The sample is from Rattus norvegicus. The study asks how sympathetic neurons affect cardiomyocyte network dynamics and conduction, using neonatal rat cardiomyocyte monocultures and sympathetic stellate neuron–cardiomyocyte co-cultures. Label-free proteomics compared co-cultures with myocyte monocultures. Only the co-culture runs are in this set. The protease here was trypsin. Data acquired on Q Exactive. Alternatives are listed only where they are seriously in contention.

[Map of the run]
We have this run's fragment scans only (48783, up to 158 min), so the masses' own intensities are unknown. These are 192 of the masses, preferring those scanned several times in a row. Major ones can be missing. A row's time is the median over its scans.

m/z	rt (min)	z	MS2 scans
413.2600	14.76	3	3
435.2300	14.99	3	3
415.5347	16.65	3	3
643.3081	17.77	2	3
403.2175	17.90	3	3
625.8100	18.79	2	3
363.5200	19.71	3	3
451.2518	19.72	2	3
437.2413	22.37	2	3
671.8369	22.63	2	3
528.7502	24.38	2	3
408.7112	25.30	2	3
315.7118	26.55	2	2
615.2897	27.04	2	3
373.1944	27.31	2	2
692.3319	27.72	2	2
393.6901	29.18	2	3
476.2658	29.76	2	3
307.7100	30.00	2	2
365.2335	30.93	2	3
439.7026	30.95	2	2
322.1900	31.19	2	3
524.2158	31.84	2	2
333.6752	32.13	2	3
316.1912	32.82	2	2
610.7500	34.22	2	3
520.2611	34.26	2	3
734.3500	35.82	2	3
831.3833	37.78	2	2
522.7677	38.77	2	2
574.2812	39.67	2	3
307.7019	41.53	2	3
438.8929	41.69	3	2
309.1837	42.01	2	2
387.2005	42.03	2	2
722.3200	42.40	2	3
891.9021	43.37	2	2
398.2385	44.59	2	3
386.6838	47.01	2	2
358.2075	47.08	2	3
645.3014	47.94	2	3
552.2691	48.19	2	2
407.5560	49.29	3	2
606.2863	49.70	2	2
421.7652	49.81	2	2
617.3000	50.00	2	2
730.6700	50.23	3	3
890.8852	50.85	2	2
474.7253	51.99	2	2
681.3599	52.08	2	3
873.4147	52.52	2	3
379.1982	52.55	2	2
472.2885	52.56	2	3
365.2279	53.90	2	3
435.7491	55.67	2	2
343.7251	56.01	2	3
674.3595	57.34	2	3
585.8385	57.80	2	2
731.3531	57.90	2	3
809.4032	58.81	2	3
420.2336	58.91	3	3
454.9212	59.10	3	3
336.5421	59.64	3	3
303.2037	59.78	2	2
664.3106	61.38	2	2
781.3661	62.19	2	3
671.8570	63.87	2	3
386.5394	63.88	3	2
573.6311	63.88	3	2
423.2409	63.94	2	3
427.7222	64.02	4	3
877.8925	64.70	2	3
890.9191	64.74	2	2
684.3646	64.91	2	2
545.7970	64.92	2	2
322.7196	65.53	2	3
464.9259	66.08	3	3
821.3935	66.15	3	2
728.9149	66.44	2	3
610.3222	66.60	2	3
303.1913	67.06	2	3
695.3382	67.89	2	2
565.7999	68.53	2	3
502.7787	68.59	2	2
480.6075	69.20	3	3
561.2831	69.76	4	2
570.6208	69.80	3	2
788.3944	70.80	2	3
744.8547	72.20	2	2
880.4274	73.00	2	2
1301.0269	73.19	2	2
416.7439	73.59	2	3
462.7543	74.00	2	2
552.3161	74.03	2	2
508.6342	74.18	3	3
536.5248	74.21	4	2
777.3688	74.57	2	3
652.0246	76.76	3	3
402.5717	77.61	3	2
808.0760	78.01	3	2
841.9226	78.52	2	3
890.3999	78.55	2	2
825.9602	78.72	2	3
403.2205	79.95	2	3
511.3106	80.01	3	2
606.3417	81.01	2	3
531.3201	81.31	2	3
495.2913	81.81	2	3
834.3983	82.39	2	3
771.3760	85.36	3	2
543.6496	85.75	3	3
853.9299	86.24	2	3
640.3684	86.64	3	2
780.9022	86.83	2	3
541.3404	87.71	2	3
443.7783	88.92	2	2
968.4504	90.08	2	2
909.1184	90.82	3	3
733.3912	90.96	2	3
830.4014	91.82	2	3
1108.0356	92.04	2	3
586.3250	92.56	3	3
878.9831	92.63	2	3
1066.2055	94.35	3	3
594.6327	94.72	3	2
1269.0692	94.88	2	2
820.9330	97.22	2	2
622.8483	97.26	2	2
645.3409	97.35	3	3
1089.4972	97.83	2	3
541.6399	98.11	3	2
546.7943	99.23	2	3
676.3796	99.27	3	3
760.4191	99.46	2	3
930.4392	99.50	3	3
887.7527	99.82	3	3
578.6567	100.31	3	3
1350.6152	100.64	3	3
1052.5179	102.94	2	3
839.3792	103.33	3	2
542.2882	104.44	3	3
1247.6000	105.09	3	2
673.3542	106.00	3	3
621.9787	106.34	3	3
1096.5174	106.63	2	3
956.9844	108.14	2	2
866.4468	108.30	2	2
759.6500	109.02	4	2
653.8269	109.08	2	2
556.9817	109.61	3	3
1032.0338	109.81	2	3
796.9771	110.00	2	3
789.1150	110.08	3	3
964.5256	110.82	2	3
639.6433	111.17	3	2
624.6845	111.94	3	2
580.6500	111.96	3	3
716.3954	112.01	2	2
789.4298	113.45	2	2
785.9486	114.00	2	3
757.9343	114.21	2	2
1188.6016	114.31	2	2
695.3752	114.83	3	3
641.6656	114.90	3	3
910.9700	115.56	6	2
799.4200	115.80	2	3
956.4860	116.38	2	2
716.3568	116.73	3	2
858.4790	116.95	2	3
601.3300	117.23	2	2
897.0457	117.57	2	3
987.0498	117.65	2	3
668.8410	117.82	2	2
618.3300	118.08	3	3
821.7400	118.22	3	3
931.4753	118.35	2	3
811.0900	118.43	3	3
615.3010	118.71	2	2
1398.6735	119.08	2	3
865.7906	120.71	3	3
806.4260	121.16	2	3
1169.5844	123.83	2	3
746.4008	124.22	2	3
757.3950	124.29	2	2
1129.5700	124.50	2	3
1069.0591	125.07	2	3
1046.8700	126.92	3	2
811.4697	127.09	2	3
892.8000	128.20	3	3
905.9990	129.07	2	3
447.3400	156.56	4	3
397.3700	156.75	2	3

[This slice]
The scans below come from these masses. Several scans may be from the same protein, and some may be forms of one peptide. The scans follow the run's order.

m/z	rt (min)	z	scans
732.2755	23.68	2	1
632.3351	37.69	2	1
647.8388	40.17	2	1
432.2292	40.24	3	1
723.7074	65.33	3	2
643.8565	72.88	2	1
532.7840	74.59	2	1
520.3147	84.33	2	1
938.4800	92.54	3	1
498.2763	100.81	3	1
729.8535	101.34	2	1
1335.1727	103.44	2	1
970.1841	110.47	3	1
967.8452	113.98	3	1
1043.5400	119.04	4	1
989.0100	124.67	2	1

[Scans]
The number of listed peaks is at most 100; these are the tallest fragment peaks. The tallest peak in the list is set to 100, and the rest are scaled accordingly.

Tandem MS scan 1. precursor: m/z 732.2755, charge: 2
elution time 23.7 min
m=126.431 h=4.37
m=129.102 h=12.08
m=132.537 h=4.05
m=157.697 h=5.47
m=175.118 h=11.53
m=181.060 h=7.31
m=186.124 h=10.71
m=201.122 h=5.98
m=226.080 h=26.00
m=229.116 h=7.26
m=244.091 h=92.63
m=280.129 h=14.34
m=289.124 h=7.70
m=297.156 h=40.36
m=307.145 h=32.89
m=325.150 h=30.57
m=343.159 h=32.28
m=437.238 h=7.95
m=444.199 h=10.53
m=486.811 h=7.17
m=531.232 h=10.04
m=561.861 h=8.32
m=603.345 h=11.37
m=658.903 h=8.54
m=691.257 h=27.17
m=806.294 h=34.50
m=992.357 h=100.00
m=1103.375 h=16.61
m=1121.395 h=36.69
Peptide call: ENVEGEDC(cam)SHC(cam)K (confidence 99%)
Protein: Laminin subunit alpha 2 (Lama2, A0A0G2JWX2)
Fragment annotation:
129.10 → y1-H2O+
201.12 → internal VE-CO
226.08 → b2-H2O+
229.12 → internal VE
244.09 → b2+
307.15 → y2+
325.15 → b3-H2O+
343.16 → b3+
444.20 → y3+
531.23 → y4+
691.26 → y5+
806.29 → y6+
992.36 → y8+
1103.38 → y9-H2O+
1121.40 → y9+

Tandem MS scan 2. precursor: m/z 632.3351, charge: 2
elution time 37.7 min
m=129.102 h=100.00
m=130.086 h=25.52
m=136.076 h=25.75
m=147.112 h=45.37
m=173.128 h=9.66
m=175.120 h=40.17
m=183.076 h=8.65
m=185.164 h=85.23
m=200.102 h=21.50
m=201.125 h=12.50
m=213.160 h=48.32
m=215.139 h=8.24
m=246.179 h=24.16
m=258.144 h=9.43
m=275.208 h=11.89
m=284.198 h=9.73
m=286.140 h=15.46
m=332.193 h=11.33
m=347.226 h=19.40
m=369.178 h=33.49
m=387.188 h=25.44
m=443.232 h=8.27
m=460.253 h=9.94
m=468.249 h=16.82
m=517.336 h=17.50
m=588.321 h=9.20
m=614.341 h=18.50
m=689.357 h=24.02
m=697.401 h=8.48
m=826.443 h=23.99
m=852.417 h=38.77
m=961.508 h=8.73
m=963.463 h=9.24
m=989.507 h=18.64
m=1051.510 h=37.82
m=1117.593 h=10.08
Peptide call: IVAQYTQQNAK (confidence 99%)
Protein: SKI3 subunit of superkiller complex (Skic3, D3ZL50)
Fragment annotation:
129.10 → y1-H2O+
130.09 → y1-NH3+
136.08 → imm Y
147.11 → y1+
185.16 → a2+
200.10 → internal AQ
201.13 → y2-NH3+
213.16 → b2+
284.20 → b3+
286.14 → y5-NH3++
332.19 → y3+
443.23 → y4-NH3+
460.25 → y4+
588.32 → y5+
689.36 → y6+
852.42 → y7+
963.46 → y8-NH3+
1051.51 → y9+

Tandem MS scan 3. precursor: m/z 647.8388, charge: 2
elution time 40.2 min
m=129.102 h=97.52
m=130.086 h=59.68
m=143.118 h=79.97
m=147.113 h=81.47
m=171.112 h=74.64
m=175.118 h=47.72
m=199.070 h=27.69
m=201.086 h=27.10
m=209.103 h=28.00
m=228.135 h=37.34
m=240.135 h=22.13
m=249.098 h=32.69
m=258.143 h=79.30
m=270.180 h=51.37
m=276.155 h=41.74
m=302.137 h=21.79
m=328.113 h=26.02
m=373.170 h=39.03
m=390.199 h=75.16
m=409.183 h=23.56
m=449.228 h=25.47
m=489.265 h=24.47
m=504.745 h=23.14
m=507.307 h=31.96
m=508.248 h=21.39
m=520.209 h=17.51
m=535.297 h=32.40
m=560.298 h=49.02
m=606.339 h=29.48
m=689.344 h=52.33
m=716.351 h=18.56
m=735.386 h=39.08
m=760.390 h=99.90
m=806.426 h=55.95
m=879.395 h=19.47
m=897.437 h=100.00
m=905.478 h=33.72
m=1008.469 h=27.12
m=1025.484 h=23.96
Peptide call: GLVQHAEAVNEK (confidence 99%)
Protein: Laminin subunit alpha 2 (Lama2, A0A0G2JWX2)
Fragment annotation:
129.10 → y1-H2O+
130.09 → y1-NH3+
143.12 → a2+
147.11 → y1+
171.11 → b2+
201.09 → internal AE
209.10 → internal HA
228.14 → internal VQ
258.14 → y2-H2O+
270.18 → b3+
276.16 → y2+
373.17 → y3-NH3+
390.20 → y3+
409.18 → internal HAEA
449.23 → y8++
489.27 → y4+
504.75 → y9-NH3++
535.30 → b5+
560.30 → y5+
606.34 → b6+
689.34 → y6+
735.39 → b7+
760.39 → y7+
806.43 → b8+
897.44 → y8+
905.48 → b9+
1008.47 → y9-NH3+
1025.48 → y9+

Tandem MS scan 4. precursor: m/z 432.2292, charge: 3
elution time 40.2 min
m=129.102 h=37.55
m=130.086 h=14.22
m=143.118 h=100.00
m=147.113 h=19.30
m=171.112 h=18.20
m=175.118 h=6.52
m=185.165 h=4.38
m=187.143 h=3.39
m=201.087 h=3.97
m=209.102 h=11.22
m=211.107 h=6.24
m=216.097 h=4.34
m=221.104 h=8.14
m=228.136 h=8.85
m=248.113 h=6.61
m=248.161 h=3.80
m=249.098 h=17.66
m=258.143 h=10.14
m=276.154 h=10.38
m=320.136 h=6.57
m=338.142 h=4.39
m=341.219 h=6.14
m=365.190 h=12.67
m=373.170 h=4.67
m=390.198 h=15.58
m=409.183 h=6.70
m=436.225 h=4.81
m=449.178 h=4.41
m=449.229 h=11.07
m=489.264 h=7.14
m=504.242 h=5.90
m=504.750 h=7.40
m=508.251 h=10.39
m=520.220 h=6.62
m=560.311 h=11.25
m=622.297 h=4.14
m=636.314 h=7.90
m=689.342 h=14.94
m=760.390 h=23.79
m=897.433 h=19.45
Same neutral mass as scan 3, in a different charge state and at about the same time. The peaks in common include scan 3's y2+, y3+, y4+, y5+, y6+, y7+, y8+ and y8++.
Peptide call: GLVQHAEAVNEK (confidence 99%)
Protein: Laminin subunit alpha 2 (Lama2, A0A0G2JWX2)
Fragment annotation:
129.10 → y1-H2O+
130.09 → y1-NH3+
143.12 → a2+
147.11 → y1+
171.11 → b2+
201.09 → internal AE
209.10 → internal HA
228.14 → internal VQ
258.14 → y2-H2O+
276.15 → y2+
320.14 → internal HAE-H2O
338.14 → internal HAE
341.22 → internal LVQ
365.19 → internal VQH
373.17 → y3-NH3+
390.20 → y3+
409.18 → internal HAEA
449.23 → y8++
489.26 → y4+
504.24 → y9-H2O++
504.75 → y9-NH3++
560.31 → y5+
689.34 → y6+
760.39 → y7+
897.43 → y8+

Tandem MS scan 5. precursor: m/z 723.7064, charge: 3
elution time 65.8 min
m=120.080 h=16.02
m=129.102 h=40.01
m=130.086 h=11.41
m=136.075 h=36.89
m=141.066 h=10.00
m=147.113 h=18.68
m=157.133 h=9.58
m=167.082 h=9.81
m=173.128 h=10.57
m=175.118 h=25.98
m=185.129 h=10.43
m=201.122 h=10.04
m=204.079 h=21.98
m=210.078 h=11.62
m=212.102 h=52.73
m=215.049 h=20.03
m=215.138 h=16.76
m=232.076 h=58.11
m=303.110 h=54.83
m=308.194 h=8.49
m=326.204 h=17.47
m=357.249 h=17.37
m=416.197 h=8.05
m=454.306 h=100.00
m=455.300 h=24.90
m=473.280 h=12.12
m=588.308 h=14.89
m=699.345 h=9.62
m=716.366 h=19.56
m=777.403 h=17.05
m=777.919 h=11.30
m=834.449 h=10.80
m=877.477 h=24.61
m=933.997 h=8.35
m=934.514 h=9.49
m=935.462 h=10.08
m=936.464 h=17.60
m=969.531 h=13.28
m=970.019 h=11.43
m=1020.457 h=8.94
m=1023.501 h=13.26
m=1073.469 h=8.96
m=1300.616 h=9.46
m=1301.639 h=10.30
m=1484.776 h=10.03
Peptide call: AC(cam)ALSIAESC(cam)RPGDKVPPIK (confidence 90%)
Protein: Succinate dehydrogenase [ubiquinone] flavoprotein subunit, mitochondrial (Sdha, Q920L2)
Fragment annotation:
129.10 → y1-H2O+
130.09 → y1-NH3+
147.11 → y1+
157.13 → internal AL-CO
173.13 → internal LS-CO
185.13 → internal AL
201.12 → internal LS
204.08 → a2+
232.08 → b2+
303.11 → b3+
357.25 → y3+
416.20 → b4+
454.31 → y4+
777.40 → y14++
877.48 → y16++
934.00 → y17++
969.53 → y18++

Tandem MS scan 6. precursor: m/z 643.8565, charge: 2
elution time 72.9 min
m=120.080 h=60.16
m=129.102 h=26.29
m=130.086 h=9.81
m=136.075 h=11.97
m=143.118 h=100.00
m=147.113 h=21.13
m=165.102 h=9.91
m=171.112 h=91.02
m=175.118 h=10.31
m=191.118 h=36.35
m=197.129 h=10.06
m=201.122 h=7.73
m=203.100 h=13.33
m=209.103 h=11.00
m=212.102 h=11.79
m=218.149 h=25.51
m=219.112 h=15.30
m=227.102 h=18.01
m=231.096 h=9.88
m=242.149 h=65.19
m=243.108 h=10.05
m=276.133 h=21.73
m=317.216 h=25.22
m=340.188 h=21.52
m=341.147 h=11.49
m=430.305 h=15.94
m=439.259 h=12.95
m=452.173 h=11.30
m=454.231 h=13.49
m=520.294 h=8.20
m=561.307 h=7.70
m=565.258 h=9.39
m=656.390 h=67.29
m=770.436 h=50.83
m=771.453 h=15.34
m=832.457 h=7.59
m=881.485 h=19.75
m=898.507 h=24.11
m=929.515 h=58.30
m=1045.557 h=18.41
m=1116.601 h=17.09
Peptide call: GIAFQNPEIVAK (confidence 99%)
Protein: Laminin subunit alpha 2 (Lama2, A0A0G2JWX2)
Fragment annotation:
120.08 → imm F
129.10 → y1-H2O+
130.09 → y1-NH3+
143.12 → a2+
147.11 → y1+
171.11 → b2+
191.12 → internal AF-CO
201.12 → y2-NH3+
212.10 → internal NP
218.15 → y2+
219.11 → internal AF
227.10 → internal PE
242.15 → b3+
243.11 → internal QN
276.13 → internal FQ
317.22 → y3+
340.19 → internal PEI
430.31 → y4+
454.23 → internal NPEI
656.39 → y6+
770.44 → y7+
1045.56 → y9+
1116.60 → y10+

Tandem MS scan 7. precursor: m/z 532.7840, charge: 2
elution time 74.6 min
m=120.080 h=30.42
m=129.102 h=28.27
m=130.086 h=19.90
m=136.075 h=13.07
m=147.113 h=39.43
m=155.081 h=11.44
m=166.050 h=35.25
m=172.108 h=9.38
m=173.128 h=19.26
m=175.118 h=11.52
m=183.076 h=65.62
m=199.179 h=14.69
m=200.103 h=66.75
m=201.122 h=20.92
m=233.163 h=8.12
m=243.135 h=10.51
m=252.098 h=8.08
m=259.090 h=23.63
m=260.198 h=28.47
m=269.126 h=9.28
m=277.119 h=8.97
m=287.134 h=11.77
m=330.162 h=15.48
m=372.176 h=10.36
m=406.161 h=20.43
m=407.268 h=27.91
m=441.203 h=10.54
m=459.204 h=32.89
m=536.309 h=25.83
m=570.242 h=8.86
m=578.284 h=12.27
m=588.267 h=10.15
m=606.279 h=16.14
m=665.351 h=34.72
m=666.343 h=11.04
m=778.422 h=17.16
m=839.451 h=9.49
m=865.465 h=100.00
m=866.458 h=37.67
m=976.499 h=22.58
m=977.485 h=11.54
Peptide call: AQSLEEFIK (confidence 99%)
Protein: Laminin subunit alpha 2 (Lama2, A0A0G2JWX2)
Fragment annotation:
120.08 → imm F
129.10 → y1-H2O+
130.09 → y1-NH3+
147.11 → y1+
172.11 → a2+
173.13 → internal SL-CO
183.08 → b2-NH3+
200.10 → b2+
201.12 → internal SL
243.14 → internal LE
260.20 → y2+
269.13 → b3-H2O+
277.12 → internal EF
287.13 → b3+
372.18 → internal LEE
406.16 → internal EEF
407.27 → y3+
536.31 → y4+
665.35 → y5+
865.47 → y7+
976.50 → y8-NH3+

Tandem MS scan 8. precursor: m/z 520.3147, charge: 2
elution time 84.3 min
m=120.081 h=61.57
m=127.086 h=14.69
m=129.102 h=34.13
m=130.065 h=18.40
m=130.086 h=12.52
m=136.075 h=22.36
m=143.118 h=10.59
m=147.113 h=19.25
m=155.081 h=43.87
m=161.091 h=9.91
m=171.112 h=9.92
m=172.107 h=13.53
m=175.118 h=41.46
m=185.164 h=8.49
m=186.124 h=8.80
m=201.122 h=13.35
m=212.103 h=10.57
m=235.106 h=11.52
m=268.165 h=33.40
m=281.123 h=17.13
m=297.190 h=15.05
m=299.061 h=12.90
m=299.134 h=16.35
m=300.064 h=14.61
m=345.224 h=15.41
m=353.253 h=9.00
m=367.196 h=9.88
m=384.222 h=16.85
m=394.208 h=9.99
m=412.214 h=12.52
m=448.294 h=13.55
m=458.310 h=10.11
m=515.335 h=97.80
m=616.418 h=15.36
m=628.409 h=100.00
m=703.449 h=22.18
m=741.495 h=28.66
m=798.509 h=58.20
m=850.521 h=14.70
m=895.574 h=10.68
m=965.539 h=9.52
Peptide call: SGPGLIGLGIR (confidence 99%)
Protein: SKI3 subunit of superkiller complex (Skic3, D3ZL50)
Fragment annotation:
127.09 → internal GP-CO
143.12 → internal GL-CO
155.08 → internal GP
171.11 → internal GL
175.12 → y1+
212.10 → internal GPG
268.17 → internal PGL
281.12 → b4-H2O+
299.13 → b4+
345.22 → y3+
384.22 → a5+
394.21 → b5-H2O+
412.21 → b5+
448.29 → y9++
458.31 → y4+
515.34 → y5+
628.41 → y6+
741.50 → y7+
798.51 → y8+
895.57 → y9+

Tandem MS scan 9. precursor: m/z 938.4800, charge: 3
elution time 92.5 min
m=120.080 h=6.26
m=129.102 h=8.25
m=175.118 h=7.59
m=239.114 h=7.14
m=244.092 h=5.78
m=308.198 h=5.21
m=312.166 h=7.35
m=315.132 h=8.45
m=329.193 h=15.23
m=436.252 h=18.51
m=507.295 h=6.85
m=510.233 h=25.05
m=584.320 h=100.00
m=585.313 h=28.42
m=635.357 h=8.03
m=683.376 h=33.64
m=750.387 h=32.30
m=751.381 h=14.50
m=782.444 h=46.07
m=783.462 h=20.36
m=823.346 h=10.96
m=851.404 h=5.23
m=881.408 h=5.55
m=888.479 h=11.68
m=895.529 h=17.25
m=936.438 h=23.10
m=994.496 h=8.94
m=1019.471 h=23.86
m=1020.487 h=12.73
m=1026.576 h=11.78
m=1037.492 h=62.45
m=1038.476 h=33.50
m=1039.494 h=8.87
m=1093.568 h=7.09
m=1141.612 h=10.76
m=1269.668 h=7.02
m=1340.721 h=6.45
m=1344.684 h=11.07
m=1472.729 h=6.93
Peptide call: no peptide assigned

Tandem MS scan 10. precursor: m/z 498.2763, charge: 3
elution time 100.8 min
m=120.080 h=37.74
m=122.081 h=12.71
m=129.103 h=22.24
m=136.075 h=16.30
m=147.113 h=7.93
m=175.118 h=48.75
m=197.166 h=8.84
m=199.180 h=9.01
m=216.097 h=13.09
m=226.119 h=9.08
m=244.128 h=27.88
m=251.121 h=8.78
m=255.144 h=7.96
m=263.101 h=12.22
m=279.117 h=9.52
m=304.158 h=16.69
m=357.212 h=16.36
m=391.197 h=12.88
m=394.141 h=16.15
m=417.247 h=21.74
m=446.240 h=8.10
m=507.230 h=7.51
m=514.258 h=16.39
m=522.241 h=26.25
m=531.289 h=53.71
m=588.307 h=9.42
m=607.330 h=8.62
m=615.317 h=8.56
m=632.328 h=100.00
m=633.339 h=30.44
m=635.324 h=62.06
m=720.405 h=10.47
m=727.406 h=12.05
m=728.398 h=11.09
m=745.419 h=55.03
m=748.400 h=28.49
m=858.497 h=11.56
Peptide call: KDFMILLTNLER (confidence 99%)
Protein: Laminin subunit alpha 2 (Lama2, A0A0G2JWX2)
Fragment annotation:
120.08 → imm F
175.12 → y1+
216.10 → internal TN
226.12 → b2-H2O+
244.13 → b2+
251.12 → internal FM-CO
263.10 → internal DF
279.12 → internal FM
304.16 → y2+
391.20 → b3+
394.14 → internal DFM
417.25 → y3+
514.26 → y4-NH3+
522.24 → b4+
531.29 → y4+
615.32 → y5-NH3+
632.33 → y5+
635.32 → b5+
720.41 → a6+
727.41 → y6-H2O+
728.40 → y6-NH3+
745.42 → y6+
748.40 → b6+
858.50 → y7+

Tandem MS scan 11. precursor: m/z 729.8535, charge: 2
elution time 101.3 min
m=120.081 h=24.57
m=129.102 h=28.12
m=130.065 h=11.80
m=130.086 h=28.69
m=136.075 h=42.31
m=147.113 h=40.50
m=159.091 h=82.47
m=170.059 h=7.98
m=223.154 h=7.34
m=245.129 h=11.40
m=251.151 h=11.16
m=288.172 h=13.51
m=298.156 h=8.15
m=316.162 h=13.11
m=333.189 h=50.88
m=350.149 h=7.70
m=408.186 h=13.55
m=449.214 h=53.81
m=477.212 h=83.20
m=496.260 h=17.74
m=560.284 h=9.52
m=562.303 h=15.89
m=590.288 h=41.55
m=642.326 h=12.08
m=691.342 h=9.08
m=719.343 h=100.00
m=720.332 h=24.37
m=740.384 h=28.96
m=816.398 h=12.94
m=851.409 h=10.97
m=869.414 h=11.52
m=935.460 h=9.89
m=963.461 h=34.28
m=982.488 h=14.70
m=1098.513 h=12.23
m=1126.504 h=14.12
Peptide call: (pyro)-QDLHLEPFYWK (confidence 99%)
Protein: Laminin subunit alpha 2 (Lama2, A0A0G2JWX2)
Fragment annotation:
120.08 → imm F
129.10 → y1-H2O+
130.09 → y1-NH3+
136.08 → imm Y
147.11 → y1+
159.09 → imm W
223.15 → internal LH-CO
245.13 → internal PF
251.15 → internal LH
316.16 → y2-NH3+
333.19 → y2+
350.15 → internal YW
449.21 → a4+
477.21 → b4+
496.26 → y3+
560.28 → y8++
590.29 → b5+
691.34 → a6+
719.34 → b6+
740.38 → y5+
816.40 → b7+
851.41 → y6-H2O+
869.41 → y6+
935.46 → a8+
963.46 → b8+
982.49 → y7+
1126.50 → b9+

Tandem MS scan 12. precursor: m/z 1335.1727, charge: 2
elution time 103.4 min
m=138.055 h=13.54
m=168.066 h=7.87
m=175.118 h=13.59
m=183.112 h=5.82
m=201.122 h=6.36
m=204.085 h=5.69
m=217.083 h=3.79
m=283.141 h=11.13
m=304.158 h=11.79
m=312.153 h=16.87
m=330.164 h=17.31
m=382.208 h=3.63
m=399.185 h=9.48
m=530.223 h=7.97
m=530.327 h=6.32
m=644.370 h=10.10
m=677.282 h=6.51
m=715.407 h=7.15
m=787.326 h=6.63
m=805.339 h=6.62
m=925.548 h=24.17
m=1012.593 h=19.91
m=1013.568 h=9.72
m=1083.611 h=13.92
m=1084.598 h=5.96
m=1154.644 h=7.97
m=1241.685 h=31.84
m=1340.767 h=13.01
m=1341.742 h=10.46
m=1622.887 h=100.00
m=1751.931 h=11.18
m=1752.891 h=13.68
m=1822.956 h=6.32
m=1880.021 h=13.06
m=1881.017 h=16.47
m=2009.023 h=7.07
Peptide call: ISEISMEGAEPGQVSAASPLANLIER (confidence 99%)
Protein: Laminin subunit alpha 2 (Lama2, A0A0G2JWX2)
Fragment annotation:
175.12 → y1+
183.11 → b2-H2O+
201.12 → b2+
217.08 → internal SE
283.14 → internal PGQ
304.16 → y2+
312.15 → b3-H2O+
330.16 → b3+
382.21 → internal PGQV
530.33 → y4+
644.37 → y5+
715.41 → y6+
925.55 → y8+
1012.59 → y9+
1083.61 → y10+
1154.64 → y11+
1241.69 → y12+
1340.77 → y13+
1622.89 → y16+
1751.93 → y17+
1822.96 → y18+
2009.02 → y20+

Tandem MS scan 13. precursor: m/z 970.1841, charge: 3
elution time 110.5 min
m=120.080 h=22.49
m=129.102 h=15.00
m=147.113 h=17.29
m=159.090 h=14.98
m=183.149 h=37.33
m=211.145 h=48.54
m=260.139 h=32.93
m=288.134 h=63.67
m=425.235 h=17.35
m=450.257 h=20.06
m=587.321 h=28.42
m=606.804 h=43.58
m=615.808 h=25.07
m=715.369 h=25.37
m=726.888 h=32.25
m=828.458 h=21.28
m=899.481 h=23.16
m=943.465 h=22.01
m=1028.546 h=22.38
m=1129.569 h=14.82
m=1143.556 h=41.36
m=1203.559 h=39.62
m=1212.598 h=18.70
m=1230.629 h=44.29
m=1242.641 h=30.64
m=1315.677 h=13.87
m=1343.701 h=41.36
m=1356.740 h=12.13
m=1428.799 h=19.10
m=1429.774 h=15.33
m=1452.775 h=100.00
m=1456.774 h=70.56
Peptide call: TWVTLRDEQTILPLVDEALQHTTTK (confidence 99%)
Protein: Laminin subunit alpha 2 (Lama2, A0A0G2JWX2)
Fragment annotation:
129.10 → y1-H2O+
147.11 → y1+
159.09 → imm W
183.15 → internal LP-CO
211.15 → internal LP
260.14 → a2+
288.13 → b2+
450.26 → y4+
587.32 → y5+
606.80 → b10-H2O++
615.81 → b10++
715.37 → y6+
726.89 → y13++
828.46 → y7+
899.48 → y8+
1028.55 → y9+
1129.57 → b9+
1143.56 → y10+
1212.60 → b10-H2O+
1230.63 → b10+
1242.64 → y11+
1343.70 → b11+
1452.78 → y13+
1456.77 → b12+

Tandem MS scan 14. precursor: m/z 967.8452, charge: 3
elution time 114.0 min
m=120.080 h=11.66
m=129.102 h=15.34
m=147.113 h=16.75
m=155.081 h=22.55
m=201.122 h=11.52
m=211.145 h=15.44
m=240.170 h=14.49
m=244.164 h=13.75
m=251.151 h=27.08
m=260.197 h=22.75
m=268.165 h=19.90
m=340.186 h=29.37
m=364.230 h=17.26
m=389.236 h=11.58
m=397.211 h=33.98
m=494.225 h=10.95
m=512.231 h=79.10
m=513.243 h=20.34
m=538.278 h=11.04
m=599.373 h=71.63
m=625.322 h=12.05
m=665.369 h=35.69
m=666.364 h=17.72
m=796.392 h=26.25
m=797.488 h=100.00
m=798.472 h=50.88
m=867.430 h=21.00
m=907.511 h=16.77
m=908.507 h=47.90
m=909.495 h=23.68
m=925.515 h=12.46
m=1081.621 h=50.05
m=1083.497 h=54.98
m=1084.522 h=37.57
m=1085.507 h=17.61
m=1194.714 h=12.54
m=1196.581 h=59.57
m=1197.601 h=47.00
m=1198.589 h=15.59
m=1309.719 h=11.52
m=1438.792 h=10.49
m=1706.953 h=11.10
Peptide call: IHISDVMATDLPGLEDLGVQPTPLELK (confidence 99%)
Protein: NADH dehydrogenase [ubiquinone] 1 alpha subcomplex subunit 9, mitochondrial (Ndufa9, Q5BK63)
Fragment annotation:
129.10 → y1-H2O+
147.11 → y1+
155.08 → internal PG
201.12 → internal IS
211.15 → internal LP
251.15 → b2+
260.20 → y2+
268.17 → internal LPG
340.19 → internal PLE
364.23 → b3+
389.24 → y3+
512.23 → internal PGLED
599.37 → y5+
665.37 → b6+
796.39 → b7+
797.49 → y7+
867.43 → b8+
907.51 → y8-H2O+
908.51 → y8-NH3+
1081.62 → y10+
1083.50 → b10+
1194.71 → y11+
1196.58 → b11+
1309.72 → y12+
1438.79 → y13+

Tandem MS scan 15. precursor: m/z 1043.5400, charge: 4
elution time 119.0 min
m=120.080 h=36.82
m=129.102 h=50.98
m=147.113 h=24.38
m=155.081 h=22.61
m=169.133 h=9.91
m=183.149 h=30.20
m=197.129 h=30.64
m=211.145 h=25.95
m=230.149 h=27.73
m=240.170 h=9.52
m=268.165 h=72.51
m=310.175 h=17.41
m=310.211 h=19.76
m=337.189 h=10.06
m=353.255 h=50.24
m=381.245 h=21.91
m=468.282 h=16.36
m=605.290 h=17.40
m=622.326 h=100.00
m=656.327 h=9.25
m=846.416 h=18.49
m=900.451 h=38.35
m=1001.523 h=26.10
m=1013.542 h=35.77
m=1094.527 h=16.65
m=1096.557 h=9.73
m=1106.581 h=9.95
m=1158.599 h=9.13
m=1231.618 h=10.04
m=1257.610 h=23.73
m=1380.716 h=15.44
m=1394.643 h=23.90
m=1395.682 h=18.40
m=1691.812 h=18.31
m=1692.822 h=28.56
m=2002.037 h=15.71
Peptide call: unidentified

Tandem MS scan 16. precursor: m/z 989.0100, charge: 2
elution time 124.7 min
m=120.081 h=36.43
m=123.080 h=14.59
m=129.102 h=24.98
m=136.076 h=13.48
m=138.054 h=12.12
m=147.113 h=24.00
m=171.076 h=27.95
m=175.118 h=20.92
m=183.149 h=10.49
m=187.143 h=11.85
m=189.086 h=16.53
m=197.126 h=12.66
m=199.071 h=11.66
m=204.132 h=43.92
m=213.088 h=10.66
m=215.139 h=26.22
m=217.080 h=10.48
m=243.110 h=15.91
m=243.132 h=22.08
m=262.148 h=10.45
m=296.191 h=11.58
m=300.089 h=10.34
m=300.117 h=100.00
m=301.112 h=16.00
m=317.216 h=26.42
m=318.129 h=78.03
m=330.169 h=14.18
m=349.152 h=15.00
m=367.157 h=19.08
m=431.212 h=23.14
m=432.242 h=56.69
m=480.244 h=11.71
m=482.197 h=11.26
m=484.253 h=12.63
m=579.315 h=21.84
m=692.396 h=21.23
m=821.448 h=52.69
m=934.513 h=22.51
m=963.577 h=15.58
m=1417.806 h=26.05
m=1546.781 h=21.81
Peptide call: TSEIEGANQLLELFDLGK (confidence 99%)
Protein: Magnesium-dependent phosphatase 1 (Mdp1, D4A4U3)
Fragment annotation:
120.08 → imm F
129.10 → y1-H2O+
147.11 → y1+
171.08 → b2-H2O+
189.09 → b2+
199.07 → internal SE-H2O
204.13 → y2+
215.14 → internal EI-CO
217.08 → internal SE
243.11 → internal NQ
243.13 → internal EI
300.12 → b3-H2O+
317.22 → y3+
318.13 → b3+
431.21 → b4+
432.24 → y4+
579.32 → y5+
692.40 → y6+
821.45 → y7+
934.51 → y8+
1546.78 → y14+

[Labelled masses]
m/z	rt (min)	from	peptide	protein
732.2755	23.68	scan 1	ENVEGEDC(cam)SHC(cam)K	Lama2
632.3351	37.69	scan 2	IVAQYTQQNAK	Skic3
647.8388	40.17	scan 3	GLVQHAEAVNEK	Lama2
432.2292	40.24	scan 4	GLVQHAEAVNEK	Lama2
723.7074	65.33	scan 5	AC(cam)ALSIAESC(cam)RPGDKVPPIK	Sdha
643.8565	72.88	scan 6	GIAFQNPEIVAK	Lama2
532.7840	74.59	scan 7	AQSLEEFIK	Lama2
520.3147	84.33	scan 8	SGPGLIGLGIR	Skic3
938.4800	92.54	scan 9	unknown	-
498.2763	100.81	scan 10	KDFMILLTNLER	Lama2
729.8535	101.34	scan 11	(pyro)-QDLHLEPFYWK	Lama2
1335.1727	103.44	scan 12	ISEISMEGAEPGQVSAASPLANLIER	Lama2
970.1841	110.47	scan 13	TWVTLRDEQTILPLVDEALQHTTTK	Lama2
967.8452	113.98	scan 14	IHISDVMATDLPGLEDLGVQPTPLELK	Ndufa9
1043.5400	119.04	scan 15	unknown	-
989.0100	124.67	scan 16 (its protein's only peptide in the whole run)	TSEIEGANQLLELFDLGK	Mdp1 (rests on one peptide)

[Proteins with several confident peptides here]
- Scans 1, 3, 4, 6, 7, 10, 11, 12 and 13: 8 peptides of Laminin subunit alpha 2 (Lama2, A0A0G2JWX2). These scans cover residues 489-500, 671-682, 1201-1237, 1243-1253, 1371-1396 and 1692-1712 of its 3139 residues.
- Scans 2 and 8: 2 peptides of SKI3 subunit of superkiller complex (Skic3, D3ZL50). These scans cover residues 271-281 and 1201-1211 of its 1563 residues.